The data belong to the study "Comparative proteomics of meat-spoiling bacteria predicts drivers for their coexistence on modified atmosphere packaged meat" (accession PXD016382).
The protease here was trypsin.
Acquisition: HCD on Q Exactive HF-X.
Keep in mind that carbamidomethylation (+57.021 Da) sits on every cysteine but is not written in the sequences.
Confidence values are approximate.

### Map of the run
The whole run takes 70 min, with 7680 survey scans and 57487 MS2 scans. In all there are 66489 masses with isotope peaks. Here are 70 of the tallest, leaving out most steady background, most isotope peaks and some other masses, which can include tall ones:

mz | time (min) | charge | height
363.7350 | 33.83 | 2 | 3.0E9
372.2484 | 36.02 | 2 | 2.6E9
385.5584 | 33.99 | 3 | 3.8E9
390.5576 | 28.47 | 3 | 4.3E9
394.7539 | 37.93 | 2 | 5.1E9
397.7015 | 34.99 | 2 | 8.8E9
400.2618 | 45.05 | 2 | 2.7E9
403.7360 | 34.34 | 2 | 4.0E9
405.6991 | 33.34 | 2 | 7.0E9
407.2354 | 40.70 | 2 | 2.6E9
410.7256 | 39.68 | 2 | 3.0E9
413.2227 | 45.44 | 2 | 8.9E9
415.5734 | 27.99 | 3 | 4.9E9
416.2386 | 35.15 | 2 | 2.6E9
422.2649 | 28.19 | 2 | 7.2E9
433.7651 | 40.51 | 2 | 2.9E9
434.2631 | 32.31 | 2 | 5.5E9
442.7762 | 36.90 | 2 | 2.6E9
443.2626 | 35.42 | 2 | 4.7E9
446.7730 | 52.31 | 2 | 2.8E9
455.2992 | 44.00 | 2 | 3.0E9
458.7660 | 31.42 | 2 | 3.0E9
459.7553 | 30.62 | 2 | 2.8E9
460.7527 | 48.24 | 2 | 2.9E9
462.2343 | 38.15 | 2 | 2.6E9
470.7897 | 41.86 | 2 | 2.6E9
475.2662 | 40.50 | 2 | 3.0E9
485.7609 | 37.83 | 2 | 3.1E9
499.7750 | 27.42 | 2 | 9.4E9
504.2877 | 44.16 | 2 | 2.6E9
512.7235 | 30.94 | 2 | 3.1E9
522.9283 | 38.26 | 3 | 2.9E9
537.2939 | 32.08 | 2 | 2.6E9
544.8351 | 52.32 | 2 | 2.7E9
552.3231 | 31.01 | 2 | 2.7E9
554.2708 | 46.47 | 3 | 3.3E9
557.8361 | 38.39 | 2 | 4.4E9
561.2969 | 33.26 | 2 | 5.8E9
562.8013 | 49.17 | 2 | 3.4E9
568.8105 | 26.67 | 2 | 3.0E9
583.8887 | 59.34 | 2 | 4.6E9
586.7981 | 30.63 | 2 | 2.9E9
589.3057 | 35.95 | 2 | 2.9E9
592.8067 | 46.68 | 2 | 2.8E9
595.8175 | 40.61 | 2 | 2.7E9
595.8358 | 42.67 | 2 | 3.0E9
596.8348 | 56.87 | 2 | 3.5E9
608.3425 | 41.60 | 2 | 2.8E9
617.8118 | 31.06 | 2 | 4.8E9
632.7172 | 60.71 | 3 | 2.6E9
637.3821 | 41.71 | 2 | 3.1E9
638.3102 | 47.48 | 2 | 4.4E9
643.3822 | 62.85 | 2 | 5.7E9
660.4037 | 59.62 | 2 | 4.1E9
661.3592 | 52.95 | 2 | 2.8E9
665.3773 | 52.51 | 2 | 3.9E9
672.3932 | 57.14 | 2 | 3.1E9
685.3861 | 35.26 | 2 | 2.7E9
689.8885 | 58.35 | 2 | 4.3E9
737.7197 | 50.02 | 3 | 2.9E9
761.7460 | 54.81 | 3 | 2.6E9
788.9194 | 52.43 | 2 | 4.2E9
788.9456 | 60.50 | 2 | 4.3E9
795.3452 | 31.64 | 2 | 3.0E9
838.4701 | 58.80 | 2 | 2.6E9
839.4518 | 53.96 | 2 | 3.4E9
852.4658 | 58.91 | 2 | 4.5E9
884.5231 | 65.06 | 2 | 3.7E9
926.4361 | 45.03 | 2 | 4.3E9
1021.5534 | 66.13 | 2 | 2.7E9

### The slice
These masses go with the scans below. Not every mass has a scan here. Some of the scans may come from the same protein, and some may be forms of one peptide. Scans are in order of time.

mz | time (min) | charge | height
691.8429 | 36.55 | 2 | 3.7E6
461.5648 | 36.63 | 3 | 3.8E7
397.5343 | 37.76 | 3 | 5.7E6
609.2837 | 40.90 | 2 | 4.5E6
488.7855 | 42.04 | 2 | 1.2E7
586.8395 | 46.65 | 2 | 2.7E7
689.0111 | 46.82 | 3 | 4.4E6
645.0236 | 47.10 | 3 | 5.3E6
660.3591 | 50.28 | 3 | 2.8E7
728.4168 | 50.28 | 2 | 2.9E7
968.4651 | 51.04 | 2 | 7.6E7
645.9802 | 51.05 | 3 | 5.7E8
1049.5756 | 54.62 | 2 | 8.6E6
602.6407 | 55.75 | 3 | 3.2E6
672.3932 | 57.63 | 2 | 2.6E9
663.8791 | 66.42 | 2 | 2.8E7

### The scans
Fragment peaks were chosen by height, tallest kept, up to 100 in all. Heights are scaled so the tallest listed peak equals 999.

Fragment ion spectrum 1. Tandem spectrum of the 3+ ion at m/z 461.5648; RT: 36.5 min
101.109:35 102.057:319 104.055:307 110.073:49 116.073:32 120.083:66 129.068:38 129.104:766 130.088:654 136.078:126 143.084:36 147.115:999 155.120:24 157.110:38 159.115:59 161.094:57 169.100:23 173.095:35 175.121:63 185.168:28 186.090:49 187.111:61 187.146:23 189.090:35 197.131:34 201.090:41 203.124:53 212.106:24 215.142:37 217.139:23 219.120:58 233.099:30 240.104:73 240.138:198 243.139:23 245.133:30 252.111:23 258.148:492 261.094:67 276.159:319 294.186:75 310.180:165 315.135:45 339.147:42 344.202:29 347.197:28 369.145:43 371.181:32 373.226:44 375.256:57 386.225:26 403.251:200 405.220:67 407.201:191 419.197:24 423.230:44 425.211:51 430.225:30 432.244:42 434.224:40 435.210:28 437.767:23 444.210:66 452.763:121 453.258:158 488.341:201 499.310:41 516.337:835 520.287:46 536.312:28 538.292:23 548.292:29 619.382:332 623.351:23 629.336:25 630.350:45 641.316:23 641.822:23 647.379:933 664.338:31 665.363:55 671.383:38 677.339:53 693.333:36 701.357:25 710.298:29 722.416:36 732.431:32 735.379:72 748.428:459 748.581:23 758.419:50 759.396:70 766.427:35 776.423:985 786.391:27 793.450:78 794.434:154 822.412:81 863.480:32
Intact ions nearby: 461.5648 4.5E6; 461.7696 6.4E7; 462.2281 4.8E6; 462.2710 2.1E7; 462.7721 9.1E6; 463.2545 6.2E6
Possible identities:
- TSNHIEYIDYK	0.99
Source protein: Small ribosomal subunit protein bS18 (rpsR, A0A1D2JZ32)
Peaks accounted for: 147.115 (y1), 129.104 (y1-H2O), 130.088 (y1-NH3), 102.057 (imm E), 407.201 (y3-H2O), 310.180 (y2), 136.078 (imm Y), 161.094 (a2), 425.211 (y3), 110.073 (imm H), 520.287 (y4-H2O), 101.109 (imm K), 189.090 (b2), 701.357 (y5), 641.822 (y10++ M+1), 641.316 (y10++), 538.292 (y4)

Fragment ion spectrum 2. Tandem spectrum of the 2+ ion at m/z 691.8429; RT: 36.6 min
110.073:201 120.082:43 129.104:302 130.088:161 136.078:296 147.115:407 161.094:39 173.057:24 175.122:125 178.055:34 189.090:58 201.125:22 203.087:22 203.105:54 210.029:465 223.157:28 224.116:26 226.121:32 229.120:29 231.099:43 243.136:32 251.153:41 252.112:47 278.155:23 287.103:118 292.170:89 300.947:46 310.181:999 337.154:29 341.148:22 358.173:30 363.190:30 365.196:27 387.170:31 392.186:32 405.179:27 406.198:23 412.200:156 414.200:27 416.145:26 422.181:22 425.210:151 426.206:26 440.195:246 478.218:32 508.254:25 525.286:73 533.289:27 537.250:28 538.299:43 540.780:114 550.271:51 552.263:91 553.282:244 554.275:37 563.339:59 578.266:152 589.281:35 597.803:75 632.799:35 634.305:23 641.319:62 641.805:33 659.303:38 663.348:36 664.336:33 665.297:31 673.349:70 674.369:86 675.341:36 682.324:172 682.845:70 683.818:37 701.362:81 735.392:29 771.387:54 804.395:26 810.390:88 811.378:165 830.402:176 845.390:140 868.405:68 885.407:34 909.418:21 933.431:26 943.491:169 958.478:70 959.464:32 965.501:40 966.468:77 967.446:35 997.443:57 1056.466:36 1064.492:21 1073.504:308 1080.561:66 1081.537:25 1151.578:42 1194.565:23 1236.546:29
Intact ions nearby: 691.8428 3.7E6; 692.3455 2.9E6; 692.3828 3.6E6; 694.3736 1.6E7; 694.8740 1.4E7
Same neutral mass as scan 1, in a different charge state and at about the same time. Recurring here: scan 1's b2, y1, y2, y3, y4, y5 and y10++.
Possible identities:
- TSNHIEYIDYK	0.99
Source protein: Small ribosomal subunit protein bS18 (rpsR, A0A1D2JZ32)
Peaks accounted for: 310.181 (y2), 147.115 (y1), 1073.504 (b9), 129.104 (y1-H2O), 136.078 (imm Y), 440.195 (b4), 553.282 (b5), 110.073 (imm H), 830.402 (y6), 682.324 (b6), 943.491 (y7), 130.088 (y1-NH3), 412.200 (a4), 425.210 (y3), 845.390 (b7), 540.780 (y8++), 292.170 (y2-H2O), 701.362 (y5), 597.803 (y9++), 525.286 (a5), 958.478 (b8), 1080.561 (y8), 641.319 (y10++), 189.090 (b2), 252.112 (int(NH)), 538.299 (y4), 251.153 (int(HI)), 161.094 (a2), 632.799 (y10-NH3++), 243.136 (int(IE)), 392.186 (int(YID)), 665.297 (b6-NH3), 229.120 (int(ID)), 223.157 (int(HI-CO)), 365.196 (int(NHI)), 224.116 (int(NH-CO)), 422.181 (b4-H2O), 201.125 (int(ID-CO))

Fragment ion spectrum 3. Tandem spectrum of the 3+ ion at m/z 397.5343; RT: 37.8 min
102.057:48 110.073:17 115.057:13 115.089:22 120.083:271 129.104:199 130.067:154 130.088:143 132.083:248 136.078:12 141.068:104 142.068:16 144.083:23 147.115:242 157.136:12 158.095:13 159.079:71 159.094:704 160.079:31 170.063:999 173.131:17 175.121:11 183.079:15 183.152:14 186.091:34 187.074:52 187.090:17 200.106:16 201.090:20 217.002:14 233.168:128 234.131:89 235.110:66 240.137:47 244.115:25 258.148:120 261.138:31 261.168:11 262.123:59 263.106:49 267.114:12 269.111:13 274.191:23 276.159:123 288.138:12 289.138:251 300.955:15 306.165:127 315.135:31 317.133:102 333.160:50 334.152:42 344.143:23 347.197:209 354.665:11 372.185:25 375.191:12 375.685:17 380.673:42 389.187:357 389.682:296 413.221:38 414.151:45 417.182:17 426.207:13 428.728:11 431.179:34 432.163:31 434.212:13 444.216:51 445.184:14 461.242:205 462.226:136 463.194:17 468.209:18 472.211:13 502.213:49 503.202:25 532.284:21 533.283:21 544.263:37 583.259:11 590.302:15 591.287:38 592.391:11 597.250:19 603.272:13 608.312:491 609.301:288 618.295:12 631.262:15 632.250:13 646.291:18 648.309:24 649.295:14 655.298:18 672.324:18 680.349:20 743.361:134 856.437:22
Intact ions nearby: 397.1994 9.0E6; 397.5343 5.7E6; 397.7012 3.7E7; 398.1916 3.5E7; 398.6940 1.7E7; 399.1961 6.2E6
Possible identities:
- ADFIAQMHEK via the M+1 peak	0.99
Source protein: GMP reductase (guaC, A0A1D2KGK5)
Peaks accounted for: 120.083 (imm F), 147.115 (y1), 129.104 (y1-H2O), 130.088 (y1-NH3), 743.361 (y6), 276.159 (y2), 258.148 (y2-H2O), 159.079 (a2), 187.074 (b2), 102.057 (imm E), 413.221 (y3), 544.263 (y4), 372.185 (y6++), 672.324 (y5), 655.298 (y5-NH3), 110.073 (imm H), 428.728 (y7++)

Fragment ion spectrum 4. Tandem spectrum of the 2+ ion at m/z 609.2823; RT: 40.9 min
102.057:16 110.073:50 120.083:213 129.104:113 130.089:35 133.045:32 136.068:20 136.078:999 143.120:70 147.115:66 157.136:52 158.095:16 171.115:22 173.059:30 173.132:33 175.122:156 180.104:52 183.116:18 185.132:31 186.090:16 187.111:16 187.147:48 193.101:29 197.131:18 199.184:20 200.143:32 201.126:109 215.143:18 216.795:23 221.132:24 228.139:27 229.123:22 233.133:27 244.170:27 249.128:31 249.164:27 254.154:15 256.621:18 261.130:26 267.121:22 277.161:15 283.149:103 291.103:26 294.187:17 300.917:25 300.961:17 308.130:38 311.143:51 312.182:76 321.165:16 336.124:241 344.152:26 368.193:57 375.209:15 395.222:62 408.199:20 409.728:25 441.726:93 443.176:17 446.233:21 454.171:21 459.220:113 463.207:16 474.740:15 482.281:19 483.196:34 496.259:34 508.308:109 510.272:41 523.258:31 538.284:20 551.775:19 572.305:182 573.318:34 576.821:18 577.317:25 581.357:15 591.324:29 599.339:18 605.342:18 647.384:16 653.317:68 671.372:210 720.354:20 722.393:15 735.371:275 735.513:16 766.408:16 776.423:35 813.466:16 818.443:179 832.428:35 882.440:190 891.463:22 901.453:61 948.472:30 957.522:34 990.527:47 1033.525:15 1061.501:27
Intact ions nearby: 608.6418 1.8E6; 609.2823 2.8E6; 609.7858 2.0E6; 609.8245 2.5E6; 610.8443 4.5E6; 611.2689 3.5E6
Possible identities:
- DGYFYIM[+15.9949]HR	0.99
Source protein: GMP reductase (guaC, A0A1D2KGK5)
Peaks accounted for: 136.078 (imm Y), 735.371 (y5), 336.124 (b3), 120.083 (imm F), 671.372 (y5-CH4SO), 882.440 (y6), 572.305 (y4), 818.443 (y6-CH4SO), 175.122 (y1), 459.220 (y3), 508.308 (y4-CH4SO), 283.149 (int(YF-CO)), 441.726 (y6++), 312.182 (y2), 395.222 (y3-CH4SO), 368.193 (y5++), 311.143 (int(YF)), 110.073 (imm H), 308.130 (a3), 483.196 (b4), 523.258 (y7++), 173.059 (b2), 249.164 (int(YI-CO)), 261.130 (int(IM[+15.9949])), 409.728 (y6-CH4SO++), 158.095 (y1-NH3), 277.161 (int(YI))

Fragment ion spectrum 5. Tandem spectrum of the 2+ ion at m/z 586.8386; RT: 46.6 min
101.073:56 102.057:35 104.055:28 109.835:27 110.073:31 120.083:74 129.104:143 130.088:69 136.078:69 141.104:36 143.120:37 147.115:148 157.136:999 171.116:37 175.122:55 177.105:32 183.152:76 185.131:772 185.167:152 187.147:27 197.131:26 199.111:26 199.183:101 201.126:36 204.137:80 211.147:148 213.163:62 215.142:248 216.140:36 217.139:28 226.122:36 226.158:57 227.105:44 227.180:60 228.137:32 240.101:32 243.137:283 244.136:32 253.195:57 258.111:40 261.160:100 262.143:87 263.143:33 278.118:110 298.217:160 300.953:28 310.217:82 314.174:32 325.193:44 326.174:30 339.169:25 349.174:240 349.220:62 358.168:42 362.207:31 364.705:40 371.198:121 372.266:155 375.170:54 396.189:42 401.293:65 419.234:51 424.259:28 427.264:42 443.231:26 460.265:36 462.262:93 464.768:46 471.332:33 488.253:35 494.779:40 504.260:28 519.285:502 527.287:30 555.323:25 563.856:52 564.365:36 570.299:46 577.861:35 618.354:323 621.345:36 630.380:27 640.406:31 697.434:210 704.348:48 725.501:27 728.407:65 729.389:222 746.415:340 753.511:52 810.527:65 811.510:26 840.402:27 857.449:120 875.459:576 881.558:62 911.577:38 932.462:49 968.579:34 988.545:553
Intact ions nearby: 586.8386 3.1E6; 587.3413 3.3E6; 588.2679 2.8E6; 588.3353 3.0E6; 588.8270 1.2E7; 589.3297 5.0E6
Possible identities:
- ALLEQVGLSDK	0.99
Source protein: Amino acid ABC transporter ATP-binding protein (artR, A0A1D2KPF1)
Peaks accounted for: 157.136 (a2), 185.131 (b2), 875.459 (y8), 988.545 (y9), 519.285 (y5), 746.415 (y7), 618.354 (y6), 243.137 (int(LE)), 215.142 (int(LE-CO)), 349.174 (y3), 729.389 (y7-NH3), 298.217 (b3), 147.115 (y1), 129.104 (y1-H2O), 371.198 (int(LEQ)), 857.449 (y8-H2O), 199.183 (int(LL-CO)), 462.262 (y4), 262.143 (y2), 130.088 (y1-NH3), 728.407 (y7-H2O), 227.180 (int(LL)), 101.073 (imm Q), 427.264 (b4), 494.779 (y9++), 258.111 (int(EQ)), 364.705 (y7-H2O++), 143.120 (int(GL-CO)), 171.116 (int(GL)), 201.126 (int(LS)), 102.057 (imm E), 228.137 (int(QV)), 240.101 (int(EQ-H2O)), 555.323 (b5)

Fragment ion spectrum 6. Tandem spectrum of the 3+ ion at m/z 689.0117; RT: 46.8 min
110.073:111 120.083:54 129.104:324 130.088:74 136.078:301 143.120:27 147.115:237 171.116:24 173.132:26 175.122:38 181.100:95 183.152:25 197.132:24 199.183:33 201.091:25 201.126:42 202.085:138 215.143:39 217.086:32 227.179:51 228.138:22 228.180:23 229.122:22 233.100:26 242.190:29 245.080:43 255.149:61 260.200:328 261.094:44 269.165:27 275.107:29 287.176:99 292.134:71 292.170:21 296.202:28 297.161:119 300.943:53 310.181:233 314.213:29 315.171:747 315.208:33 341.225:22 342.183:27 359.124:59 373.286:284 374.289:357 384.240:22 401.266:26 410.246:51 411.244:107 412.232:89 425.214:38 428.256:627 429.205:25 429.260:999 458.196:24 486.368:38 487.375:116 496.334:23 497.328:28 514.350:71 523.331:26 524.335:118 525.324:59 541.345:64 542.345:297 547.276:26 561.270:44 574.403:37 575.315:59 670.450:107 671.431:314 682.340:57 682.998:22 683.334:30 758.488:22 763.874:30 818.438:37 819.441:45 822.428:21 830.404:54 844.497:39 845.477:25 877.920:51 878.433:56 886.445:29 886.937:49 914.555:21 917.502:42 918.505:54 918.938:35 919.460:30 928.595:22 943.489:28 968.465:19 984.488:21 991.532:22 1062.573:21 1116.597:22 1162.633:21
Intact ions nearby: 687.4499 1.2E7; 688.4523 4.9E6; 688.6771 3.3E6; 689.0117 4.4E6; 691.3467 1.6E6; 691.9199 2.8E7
Possible identities:
- KVCFFTSNHIEYIDYK via the M+1 peak	0.90
Source protein: Small ribosomal subunit protein bS18 (rpsR, A0A1D2JZ32)
Peaks accounted for: 129.104 (y1-H2O), 136.078 (imm Y), 147.115 (y1), 310.181 (y2), 110.073 (imm H), 130.088 (y1-NH3), 120.083 (imm F), 830.404 (y6), 877.920 (b14++), 561.270 (b9++), 425.214 (y3), 918.938 (y14++), 683.334 (y11-NH3++), 763.874 (b12++), 943.489 (y7), 682.998 (precursor-NH3+++), 292.170 (y2-H2O), 968.465 (y15++)

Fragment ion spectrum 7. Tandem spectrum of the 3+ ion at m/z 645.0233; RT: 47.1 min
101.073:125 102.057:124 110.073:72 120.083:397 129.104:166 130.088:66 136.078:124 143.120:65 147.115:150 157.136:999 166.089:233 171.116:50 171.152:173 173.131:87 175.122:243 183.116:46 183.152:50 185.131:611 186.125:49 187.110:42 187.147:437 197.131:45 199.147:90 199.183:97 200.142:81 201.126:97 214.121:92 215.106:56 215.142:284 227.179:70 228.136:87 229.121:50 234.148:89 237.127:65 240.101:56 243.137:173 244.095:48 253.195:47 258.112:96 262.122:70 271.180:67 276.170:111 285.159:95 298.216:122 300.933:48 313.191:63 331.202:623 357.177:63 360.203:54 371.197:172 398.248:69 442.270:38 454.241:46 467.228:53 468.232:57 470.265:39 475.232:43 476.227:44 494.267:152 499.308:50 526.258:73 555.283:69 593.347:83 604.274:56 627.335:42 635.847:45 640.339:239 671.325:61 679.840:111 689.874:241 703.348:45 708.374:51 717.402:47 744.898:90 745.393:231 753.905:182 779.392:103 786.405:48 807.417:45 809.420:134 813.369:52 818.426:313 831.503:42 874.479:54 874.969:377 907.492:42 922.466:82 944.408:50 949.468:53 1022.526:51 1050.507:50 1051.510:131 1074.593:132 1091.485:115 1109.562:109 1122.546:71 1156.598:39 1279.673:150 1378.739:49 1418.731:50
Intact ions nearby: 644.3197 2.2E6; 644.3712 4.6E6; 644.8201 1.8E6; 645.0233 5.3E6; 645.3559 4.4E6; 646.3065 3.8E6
Relative to scan 5, this peptide measures about 760.39 Da heavier. The peaks in common include scan 5's b2, b3 and y1. Moved by the same mass, divided by the ion's charge: scan 5's y2 to 1022.526 (y9 here), y3 to 1109.562 (y10 here), y5 to 1279.673 (y12 here), y6 to 1378.739 (y13 here), y9++ to 874.969 (y16++ here).
Possible identities:
- ALLEQVGLSDKADVYPSK	0.99
Source protein: Amino acid ABC transporter ATP-binding protein (artR, A0A1D2KPF1)
Peaks accounted for: 157.136 (a2), 331.202 (y3), 185.131 (b2), 874.969 (y16++), 818.426 (y15++), 215.142 (int(LE-CO)), 689.874 (y13++), 640.339 (y12++), 745.393 (y14-NH3++), 753.905 (y14++), 243.137 (int(LE)), 371.197 (int(LEQ)), 129.104 (y1-H2O), 494.267 (y4), 147.115 (y1), 1279.673 (y12), 809.420 (y15-H2O++), 101.073 (imm Q), 102.057 (imm E), 136.078 (imm Y), 298.216 (b3), 1109.562 (y10), 199.183 (int(LL-CO)), 201.126 (int(LS)), 258.112 (int(EQ)), 285.159 (int(QVG)), 744.898 (y14-H2O++), 234.148 (y2), 228.136 (int(QV)), 173.131 (int(LS-CO)), 200.142 (int(KA)), 227.179 (int(LL)), 398.248 (int(QVGL)), 555.283 (y10++), 130.088 (y1-NH3), 143.120 (int(GL-CO)), 313.191 (y3-H2O), 215.106 (int(DV)), 240.101 (int(EQ-H2O)), 1022.526 (y9), 171.116 (int(GL)), 1378.739 (y13), 183.116 (int(LS-H2O)), 907.492 (y8), 187.110 (int(DV-CO)), 470.265 (int(LEQV))

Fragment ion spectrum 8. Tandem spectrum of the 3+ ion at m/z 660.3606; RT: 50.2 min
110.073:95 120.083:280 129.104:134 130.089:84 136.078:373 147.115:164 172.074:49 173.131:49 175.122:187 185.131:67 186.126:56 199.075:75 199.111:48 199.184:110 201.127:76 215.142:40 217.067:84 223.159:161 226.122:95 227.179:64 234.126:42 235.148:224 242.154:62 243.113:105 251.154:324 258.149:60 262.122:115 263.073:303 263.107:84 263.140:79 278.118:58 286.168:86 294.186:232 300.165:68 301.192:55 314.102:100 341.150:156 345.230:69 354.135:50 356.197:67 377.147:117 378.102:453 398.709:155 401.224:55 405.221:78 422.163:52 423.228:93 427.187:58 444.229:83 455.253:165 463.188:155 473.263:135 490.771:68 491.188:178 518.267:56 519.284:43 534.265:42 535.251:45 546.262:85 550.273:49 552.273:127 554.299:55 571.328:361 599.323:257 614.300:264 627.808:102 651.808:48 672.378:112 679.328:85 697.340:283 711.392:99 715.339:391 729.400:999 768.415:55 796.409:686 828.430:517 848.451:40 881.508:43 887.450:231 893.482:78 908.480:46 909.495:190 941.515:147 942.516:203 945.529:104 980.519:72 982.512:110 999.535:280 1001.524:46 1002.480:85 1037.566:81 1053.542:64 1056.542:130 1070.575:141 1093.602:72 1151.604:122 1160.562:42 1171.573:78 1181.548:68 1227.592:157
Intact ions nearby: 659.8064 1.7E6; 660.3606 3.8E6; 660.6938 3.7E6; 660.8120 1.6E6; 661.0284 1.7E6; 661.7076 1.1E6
Possible identities:
- HLPDSFVIAGNVGTPEAVR	0.99
Source protein: GMP reductase (guaC, A0A1D2KGK5)
Peaks accounted for: 729.400 (y7), 796.409 (b7), 571.328 (y5), 251.154 (b2), 697.340 (b6), 120.083 (imm F), 999.535 (y10), 942.516 (y9), 909.495 (b8), 175.122 (y1), 455.253 (b8++), 223.159 (a2), 398.709 (b7++), 1070.575 (y11), 1151.604 (b11), 672.378 (y6), 982.512 (y10-NH3), 243.113 (int(AGN)), 711.392 (y7-H2O), 110.073 (imm H), 286.168 (y5++), 546.262 (int(PDSFV)), 679.328 (b6-H2O), 1037.566 (b10), 345.230 (y3), 490.771 (b9++), 185.131 (int(IA)), 356.197 (y7-H2O++), 1053.542 (y11-NH3), 242.154 (int(IAG)), 258.149 (int(VGT)), 554.299 (y5-NH3), 768.415 (a7), 550.273 (b5), 172.074 (int(GN)), 199.111 (int(TP)), 519.284 (b10++)

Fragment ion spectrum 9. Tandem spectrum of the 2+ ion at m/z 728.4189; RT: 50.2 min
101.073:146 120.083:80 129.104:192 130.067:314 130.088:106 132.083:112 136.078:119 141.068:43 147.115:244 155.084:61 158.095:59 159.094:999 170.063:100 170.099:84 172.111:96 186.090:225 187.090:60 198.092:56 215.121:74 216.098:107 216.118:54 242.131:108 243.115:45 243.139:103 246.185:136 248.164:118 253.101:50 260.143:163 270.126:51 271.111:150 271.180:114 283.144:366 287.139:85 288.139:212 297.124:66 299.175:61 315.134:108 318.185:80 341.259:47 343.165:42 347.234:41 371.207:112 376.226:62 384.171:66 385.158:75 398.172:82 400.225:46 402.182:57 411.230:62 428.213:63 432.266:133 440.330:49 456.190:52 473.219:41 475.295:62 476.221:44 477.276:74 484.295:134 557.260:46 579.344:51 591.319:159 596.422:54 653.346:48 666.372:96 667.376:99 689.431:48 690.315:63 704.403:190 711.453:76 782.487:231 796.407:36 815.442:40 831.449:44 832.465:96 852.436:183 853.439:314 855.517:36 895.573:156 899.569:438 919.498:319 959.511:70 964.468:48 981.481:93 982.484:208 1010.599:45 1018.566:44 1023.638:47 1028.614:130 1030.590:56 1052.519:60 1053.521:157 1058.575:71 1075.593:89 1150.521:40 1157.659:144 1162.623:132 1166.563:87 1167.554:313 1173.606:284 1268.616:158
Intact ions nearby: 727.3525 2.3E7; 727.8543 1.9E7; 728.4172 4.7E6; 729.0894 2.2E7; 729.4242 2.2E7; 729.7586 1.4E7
Possible identities: no reliable match

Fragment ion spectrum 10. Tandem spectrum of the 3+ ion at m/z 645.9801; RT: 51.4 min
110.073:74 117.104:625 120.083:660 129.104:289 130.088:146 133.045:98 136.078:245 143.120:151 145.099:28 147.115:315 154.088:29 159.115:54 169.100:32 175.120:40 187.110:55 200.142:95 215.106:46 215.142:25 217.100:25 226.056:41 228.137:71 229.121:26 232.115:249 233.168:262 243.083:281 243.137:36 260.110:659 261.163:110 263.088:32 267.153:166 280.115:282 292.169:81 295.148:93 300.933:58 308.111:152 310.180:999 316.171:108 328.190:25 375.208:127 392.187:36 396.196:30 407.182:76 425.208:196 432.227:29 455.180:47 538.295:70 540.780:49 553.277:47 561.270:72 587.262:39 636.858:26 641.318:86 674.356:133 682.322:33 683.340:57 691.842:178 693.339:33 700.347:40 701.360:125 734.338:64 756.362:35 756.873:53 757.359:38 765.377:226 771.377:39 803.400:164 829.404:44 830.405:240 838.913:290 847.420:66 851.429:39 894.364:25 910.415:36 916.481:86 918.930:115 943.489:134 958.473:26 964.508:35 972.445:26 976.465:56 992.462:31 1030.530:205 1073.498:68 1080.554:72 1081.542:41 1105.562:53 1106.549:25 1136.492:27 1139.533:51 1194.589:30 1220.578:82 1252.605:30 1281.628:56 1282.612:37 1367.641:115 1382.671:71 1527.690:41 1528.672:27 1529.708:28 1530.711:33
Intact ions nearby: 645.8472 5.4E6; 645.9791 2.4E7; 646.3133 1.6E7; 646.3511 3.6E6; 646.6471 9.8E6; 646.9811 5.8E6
Against scan 1, the neutral mass is about 553.25 Da heavier. Shared peaks include that scan's y1, y2, y3, y4, y5 and y10++.
Possible identities:
- VCFFTSNHIEYIDYK	0.99
Source protein: Small ribosomal subunit protein bS18 (rpsR, A0A1D2JZ32)
Peaks accounted for: 310.180 (y2), 120.083 (imm F), 260.110 (b2), 147.115 (y1), 838.913 (y13++), 129.104 (y1-H2O), 280.115 (int(CF-CO)), 232.115 (a2), 136.078 (imm Y), 830.405 (y6), 765.377 (y12++), 425.208 (y3), 691.842 (y11++), 267.153 (int(FF-CO)), 308.111 (int(CF)), 130.088 (y1-NH3), 943.489 (y7), 701.360 (y5), 918.930 (y14++), 133.045 (imm C(cam)), 295.148 (int(FF)), 641.318 (y10++), 292.169 (y2-H2O), 407.182 (b3), 110.073 (imm H), 1080.554 (y8), 1382.671 (y11), 538.295 (y4), 1281.628 (y10), 540.780 (y8++), 455.180 (int(CFF)), 910.415 (y14-NH3++), 392.187 (int(YID)), 243.137 (int(IE)), 756.362 (b12++), 396.196 (int(FFT)), 1194.589 (y9), 229.121 (int(ID)), 215.142 (int(IE-CO))
Likely also present: FLNLELEQER (2+), giving 175.120 (y1), 261.163 (b2), 375.208 (b3), 432.227 (y3), 561.270 (y4), 674.356 (y5), 803.400 (y6), 916.481 (y7), 1030.530 (y8)

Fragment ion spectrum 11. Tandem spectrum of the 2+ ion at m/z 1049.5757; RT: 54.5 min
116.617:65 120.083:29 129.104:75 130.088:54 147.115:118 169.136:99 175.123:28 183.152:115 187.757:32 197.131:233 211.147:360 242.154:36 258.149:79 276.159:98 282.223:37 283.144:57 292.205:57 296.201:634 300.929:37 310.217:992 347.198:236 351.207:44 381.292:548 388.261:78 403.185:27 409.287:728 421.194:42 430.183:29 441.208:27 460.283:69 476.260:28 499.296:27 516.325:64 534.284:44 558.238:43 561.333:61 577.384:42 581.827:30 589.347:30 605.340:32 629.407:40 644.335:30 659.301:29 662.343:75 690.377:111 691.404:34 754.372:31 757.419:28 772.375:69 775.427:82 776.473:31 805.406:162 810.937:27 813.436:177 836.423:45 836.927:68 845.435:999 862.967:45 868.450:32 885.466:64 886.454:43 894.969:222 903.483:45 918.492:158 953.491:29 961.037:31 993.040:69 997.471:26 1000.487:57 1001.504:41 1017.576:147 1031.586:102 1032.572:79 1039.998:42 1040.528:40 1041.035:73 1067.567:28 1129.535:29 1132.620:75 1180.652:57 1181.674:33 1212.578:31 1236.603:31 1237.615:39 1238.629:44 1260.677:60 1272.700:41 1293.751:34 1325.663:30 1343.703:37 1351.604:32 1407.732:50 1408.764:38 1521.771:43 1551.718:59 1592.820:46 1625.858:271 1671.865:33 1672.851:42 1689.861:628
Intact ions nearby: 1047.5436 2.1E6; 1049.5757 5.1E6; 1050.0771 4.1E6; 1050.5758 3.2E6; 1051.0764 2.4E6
Possible identities:
- LPVVPANM[+15.9949]QTIIDETIAEK	0.99
Source protein: GMP reductase (guaC, A0A1D2KGK5)
Peaks accounted for: 845.435 (y15++), 310.217 (b3), 409.287 (b4), 296.201 (int(PVV)), 1689.861 (y15), 381.292 (a4), 211.147 (b2), 1625.858 (y15-CH4SO), 347.198 (y3), 197.131 (int(PV)), 894.969 (y16++), 813.436 (y15-CH4SO++), 805.406 (y7), 918.492 (y8), 1017.576 (precursor-CH4SO++), 147.115 (y1), 183.152 (a2), 690.377 (y6), 1031.586 (y9), 169.136 (int(PV-CO)), 276.159 (y2), 258.149 (y2-H2O), 129.104 (y1-H2O), 1132.620 (y10), 993.040 (y18++), 460.283 (y4), 836.927 (y15-NH3++), 561.333 (y5), 1260.677 (y11), 292.205 (b3-H2O), 1180.652 (b11), 283.144 (int(PAN)), 130.088 (y1-NH3), 1407.732 (y12), 1592.820 (y14), 862.967 (y16-CH4SO++), 836.423 (y15-H2O++), 886.454 (y16-NH3++), 1521.771 (y13), 558.238 (int(PANM[+15.9949]Q)), 577.384 (b6), 1408.764 (b13), 282.223 (a3), 1293.751 (b12), 961.037 (y18-CH4SO++), 430.183 (int(PANM[+15.9949])), 1067.567 (b10)

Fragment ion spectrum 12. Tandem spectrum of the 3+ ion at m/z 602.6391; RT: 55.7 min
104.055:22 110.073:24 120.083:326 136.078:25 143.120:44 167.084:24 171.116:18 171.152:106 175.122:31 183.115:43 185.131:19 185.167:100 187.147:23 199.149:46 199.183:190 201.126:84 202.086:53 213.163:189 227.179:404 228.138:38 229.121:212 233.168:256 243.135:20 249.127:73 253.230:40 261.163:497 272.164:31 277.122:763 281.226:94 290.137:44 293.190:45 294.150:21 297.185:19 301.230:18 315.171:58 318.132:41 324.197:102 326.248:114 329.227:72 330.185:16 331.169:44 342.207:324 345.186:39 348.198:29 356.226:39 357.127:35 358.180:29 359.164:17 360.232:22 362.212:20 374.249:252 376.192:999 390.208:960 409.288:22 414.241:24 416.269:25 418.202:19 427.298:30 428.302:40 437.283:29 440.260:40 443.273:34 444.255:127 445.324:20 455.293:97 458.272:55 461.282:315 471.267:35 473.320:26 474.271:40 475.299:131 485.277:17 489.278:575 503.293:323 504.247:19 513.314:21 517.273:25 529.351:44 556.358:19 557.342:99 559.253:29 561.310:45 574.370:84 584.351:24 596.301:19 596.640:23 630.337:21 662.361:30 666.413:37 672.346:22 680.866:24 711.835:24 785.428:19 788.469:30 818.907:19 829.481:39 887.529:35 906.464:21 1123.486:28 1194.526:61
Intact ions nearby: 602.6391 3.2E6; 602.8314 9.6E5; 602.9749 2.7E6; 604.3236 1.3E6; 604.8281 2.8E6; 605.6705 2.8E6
Possible identities: no reliable match

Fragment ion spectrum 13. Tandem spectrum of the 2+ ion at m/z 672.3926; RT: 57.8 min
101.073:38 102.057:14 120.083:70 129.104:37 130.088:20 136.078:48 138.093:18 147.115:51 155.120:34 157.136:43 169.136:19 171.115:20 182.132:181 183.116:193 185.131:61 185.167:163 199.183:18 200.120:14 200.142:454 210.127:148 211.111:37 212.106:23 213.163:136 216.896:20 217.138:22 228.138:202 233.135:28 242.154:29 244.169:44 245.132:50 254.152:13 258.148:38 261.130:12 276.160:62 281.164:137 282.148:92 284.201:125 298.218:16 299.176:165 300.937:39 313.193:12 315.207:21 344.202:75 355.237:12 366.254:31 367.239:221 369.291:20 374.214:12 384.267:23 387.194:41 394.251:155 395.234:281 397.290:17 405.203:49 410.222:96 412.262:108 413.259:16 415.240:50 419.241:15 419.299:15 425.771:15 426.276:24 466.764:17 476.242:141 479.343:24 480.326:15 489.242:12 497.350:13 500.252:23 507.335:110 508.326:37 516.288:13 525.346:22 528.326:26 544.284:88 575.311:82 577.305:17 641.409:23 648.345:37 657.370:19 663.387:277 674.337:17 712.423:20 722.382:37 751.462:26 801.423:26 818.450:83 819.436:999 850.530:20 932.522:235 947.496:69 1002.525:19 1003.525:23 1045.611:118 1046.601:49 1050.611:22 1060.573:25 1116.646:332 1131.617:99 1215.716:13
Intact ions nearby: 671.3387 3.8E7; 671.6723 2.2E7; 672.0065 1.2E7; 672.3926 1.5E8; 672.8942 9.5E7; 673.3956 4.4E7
Possible identities:
- QVALLPFVAEEK	0.99
Source protein: Small ribosomal subunit protein bS18 (rpsR, A0A1D2JZ32)
Peaks accounted for: 819.436 (y7), 200.142 (a2), 1116.646 (y10), 395.234 (b4-NH3), 663.387 (precursor-H2O++), 932.522 (y8), 228.138 (b2), 299.176 (b3), 394.251 (b4-H2O), 210.127 (b2-H2O), 476.242 (y4), 281.164 (b3-H2O), 1045.611 (y9), 507.335 (b5-H2O), 412.262 (b4), 410.222 (y7++), 282.148 (b3-NH3), 544.284 (int(PFVAE)), 575.311 (y5), 344.202 (int(PFV)), 120.083 (imm F), 276.160 (y2), 185.131 (int(AL)), 147.115 (y1), 415.240 (int(PFVA)), 245.132 (int(PF)), 405.203 (y3), 157.136 (int(AL-CO)), 387.194 (y3-H2O), 258.148 (y2-H2O), 101.073 (a1), 722.382 (y6), 211.111 (b2-NH3), 129.104 (y1-H2O), 801.423 (y7-H2O), 751.462 (b7-H2O), 384.267 (a4), 217.138 (int(PF-CO)), 1050.611 (b10-H2O), 525.346 (b5), 171.115 (int(VA)), 130.088 (y1-NH3), 850.530 (b8-H2O), 466.764 (y8++), 298.218 (int(ALL)), 102.057 (imm E), 497.350 (a5), 1215.716 (y11)
Likely also present: LVALEGLAFDAPK (2+), giving 213.163 (b2), 244.169 (y2), 284.201 (b3), 315.207 (y3), 577.305 (y5), 648.345 (y6), 818.450 (y8), 947.496 (y9), 1131.617 (y11)

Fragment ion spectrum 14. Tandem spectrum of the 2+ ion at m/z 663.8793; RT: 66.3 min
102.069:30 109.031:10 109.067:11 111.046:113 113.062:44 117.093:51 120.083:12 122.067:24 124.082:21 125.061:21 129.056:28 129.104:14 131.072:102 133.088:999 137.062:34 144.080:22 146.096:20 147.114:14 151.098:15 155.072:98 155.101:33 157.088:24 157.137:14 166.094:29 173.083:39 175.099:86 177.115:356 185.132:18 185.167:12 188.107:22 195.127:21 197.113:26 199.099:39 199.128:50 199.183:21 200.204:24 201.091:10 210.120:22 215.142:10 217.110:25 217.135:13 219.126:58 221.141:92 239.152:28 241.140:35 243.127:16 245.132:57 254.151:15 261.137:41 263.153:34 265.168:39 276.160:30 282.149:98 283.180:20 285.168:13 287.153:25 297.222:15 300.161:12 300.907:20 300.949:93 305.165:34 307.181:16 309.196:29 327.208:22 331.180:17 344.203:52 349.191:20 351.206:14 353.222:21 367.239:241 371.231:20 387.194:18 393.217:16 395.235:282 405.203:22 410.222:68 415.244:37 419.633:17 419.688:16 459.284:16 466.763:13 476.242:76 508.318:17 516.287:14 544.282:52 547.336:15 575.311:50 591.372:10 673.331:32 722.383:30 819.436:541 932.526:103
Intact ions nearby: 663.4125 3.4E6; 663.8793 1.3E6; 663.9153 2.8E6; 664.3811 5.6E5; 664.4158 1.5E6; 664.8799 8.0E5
Relative to scan 13, the neutral mass is about 17.03 Da lighter. Recurring here: scan 13's y3, y4, y5, y6, y7, y7++, y8 and y8++. Moved by the same mass: scan 13's b3 to 282.149, b4 to 395.235, b5 to 508.318.
Possible identities:
- [-17.0265]-QVALLPFVAEEK	0.99
Source protein: Small ribosomal subunit protein bS18 (rpsR, A0A1D2JZ32)
Peaks accounted for: 819.436 (y7), 395.235 (b4), 367.239 (a4), 932.526 (y8), 282.149 (b3), 476.242 (y4), 410.222 (y7++), 544.282 (int(PFVAE)), 344.203 (int(PFV)), 575.311 (y5), 673.331 (int(PFVAEE)), 276.160 (y2), 722.383 (y6), 405.203 (y3), 387.194 (y3-H2O), 508.318 (b5), 254.151 (a3), 129.104 (y1-H2O), 147.114 (y1), 466.763 (y8++), 120.083 (imm F), 300.161 (int(VAE))

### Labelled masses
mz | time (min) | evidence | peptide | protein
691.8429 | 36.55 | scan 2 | TSNHIEYIDYK | rpsR
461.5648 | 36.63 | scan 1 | TSNHIEYIDYK | rpsR
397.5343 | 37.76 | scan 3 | ADFIAQMHEK via the M+1 peak | guaC
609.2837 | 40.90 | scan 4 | DGYFYIM[+15.9949]HR | guaC
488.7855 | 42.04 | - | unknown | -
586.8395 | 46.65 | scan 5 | ALLEQVGLSDK | artR
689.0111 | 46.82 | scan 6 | KVCFFTSNHIEYIDYK via the M+1 peak | rpsR
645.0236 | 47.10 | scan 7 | ALLEQVGLSDKADVYPSK | artR
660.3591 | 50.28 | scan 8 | HLPDSFVIAGNVGTPEAVR | guaC
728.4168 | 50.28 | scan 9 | unknown | -
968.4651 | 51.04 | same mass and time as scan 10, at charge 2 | VCFFTSNHIEYIDYK | rpsR
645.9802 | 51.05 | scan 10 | VCFFTSNHIEYIDYK | rpsR
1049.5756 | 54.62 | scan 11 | LPVVPANM[+15.9949]QTIIDETIAEK | guaC
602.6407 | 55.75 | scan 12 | unknown | -
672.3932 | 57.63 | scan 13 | QVALLPFVAEEK | rpsR
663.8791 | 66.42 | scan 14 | [-17.0265]-QVALLPFVAEEK | rpsR

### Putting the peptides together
- Scans 1, 2, 6, 10, 13 and 14: 4 peptides of Small ribosomal subunit protein bS18 (rpsR, A0A1D2JZ32). These scans cover residues 13-28 and 68-79 of its 79 residues.
- Scans 3, 4, 8 and 11: 4 peptides of GMP reductase (guaC, A0A1D2KGK5). These scans cover residues 38-56, 60-68, 75-84 and 137-155 of its 324 residues.
- Scans 5 and 7: 2 peptides of Amino acid ABC transporter ATP-binding protein (artR, A0A1D2KPF1). These scans cover residues 120-137 of its 241 residues.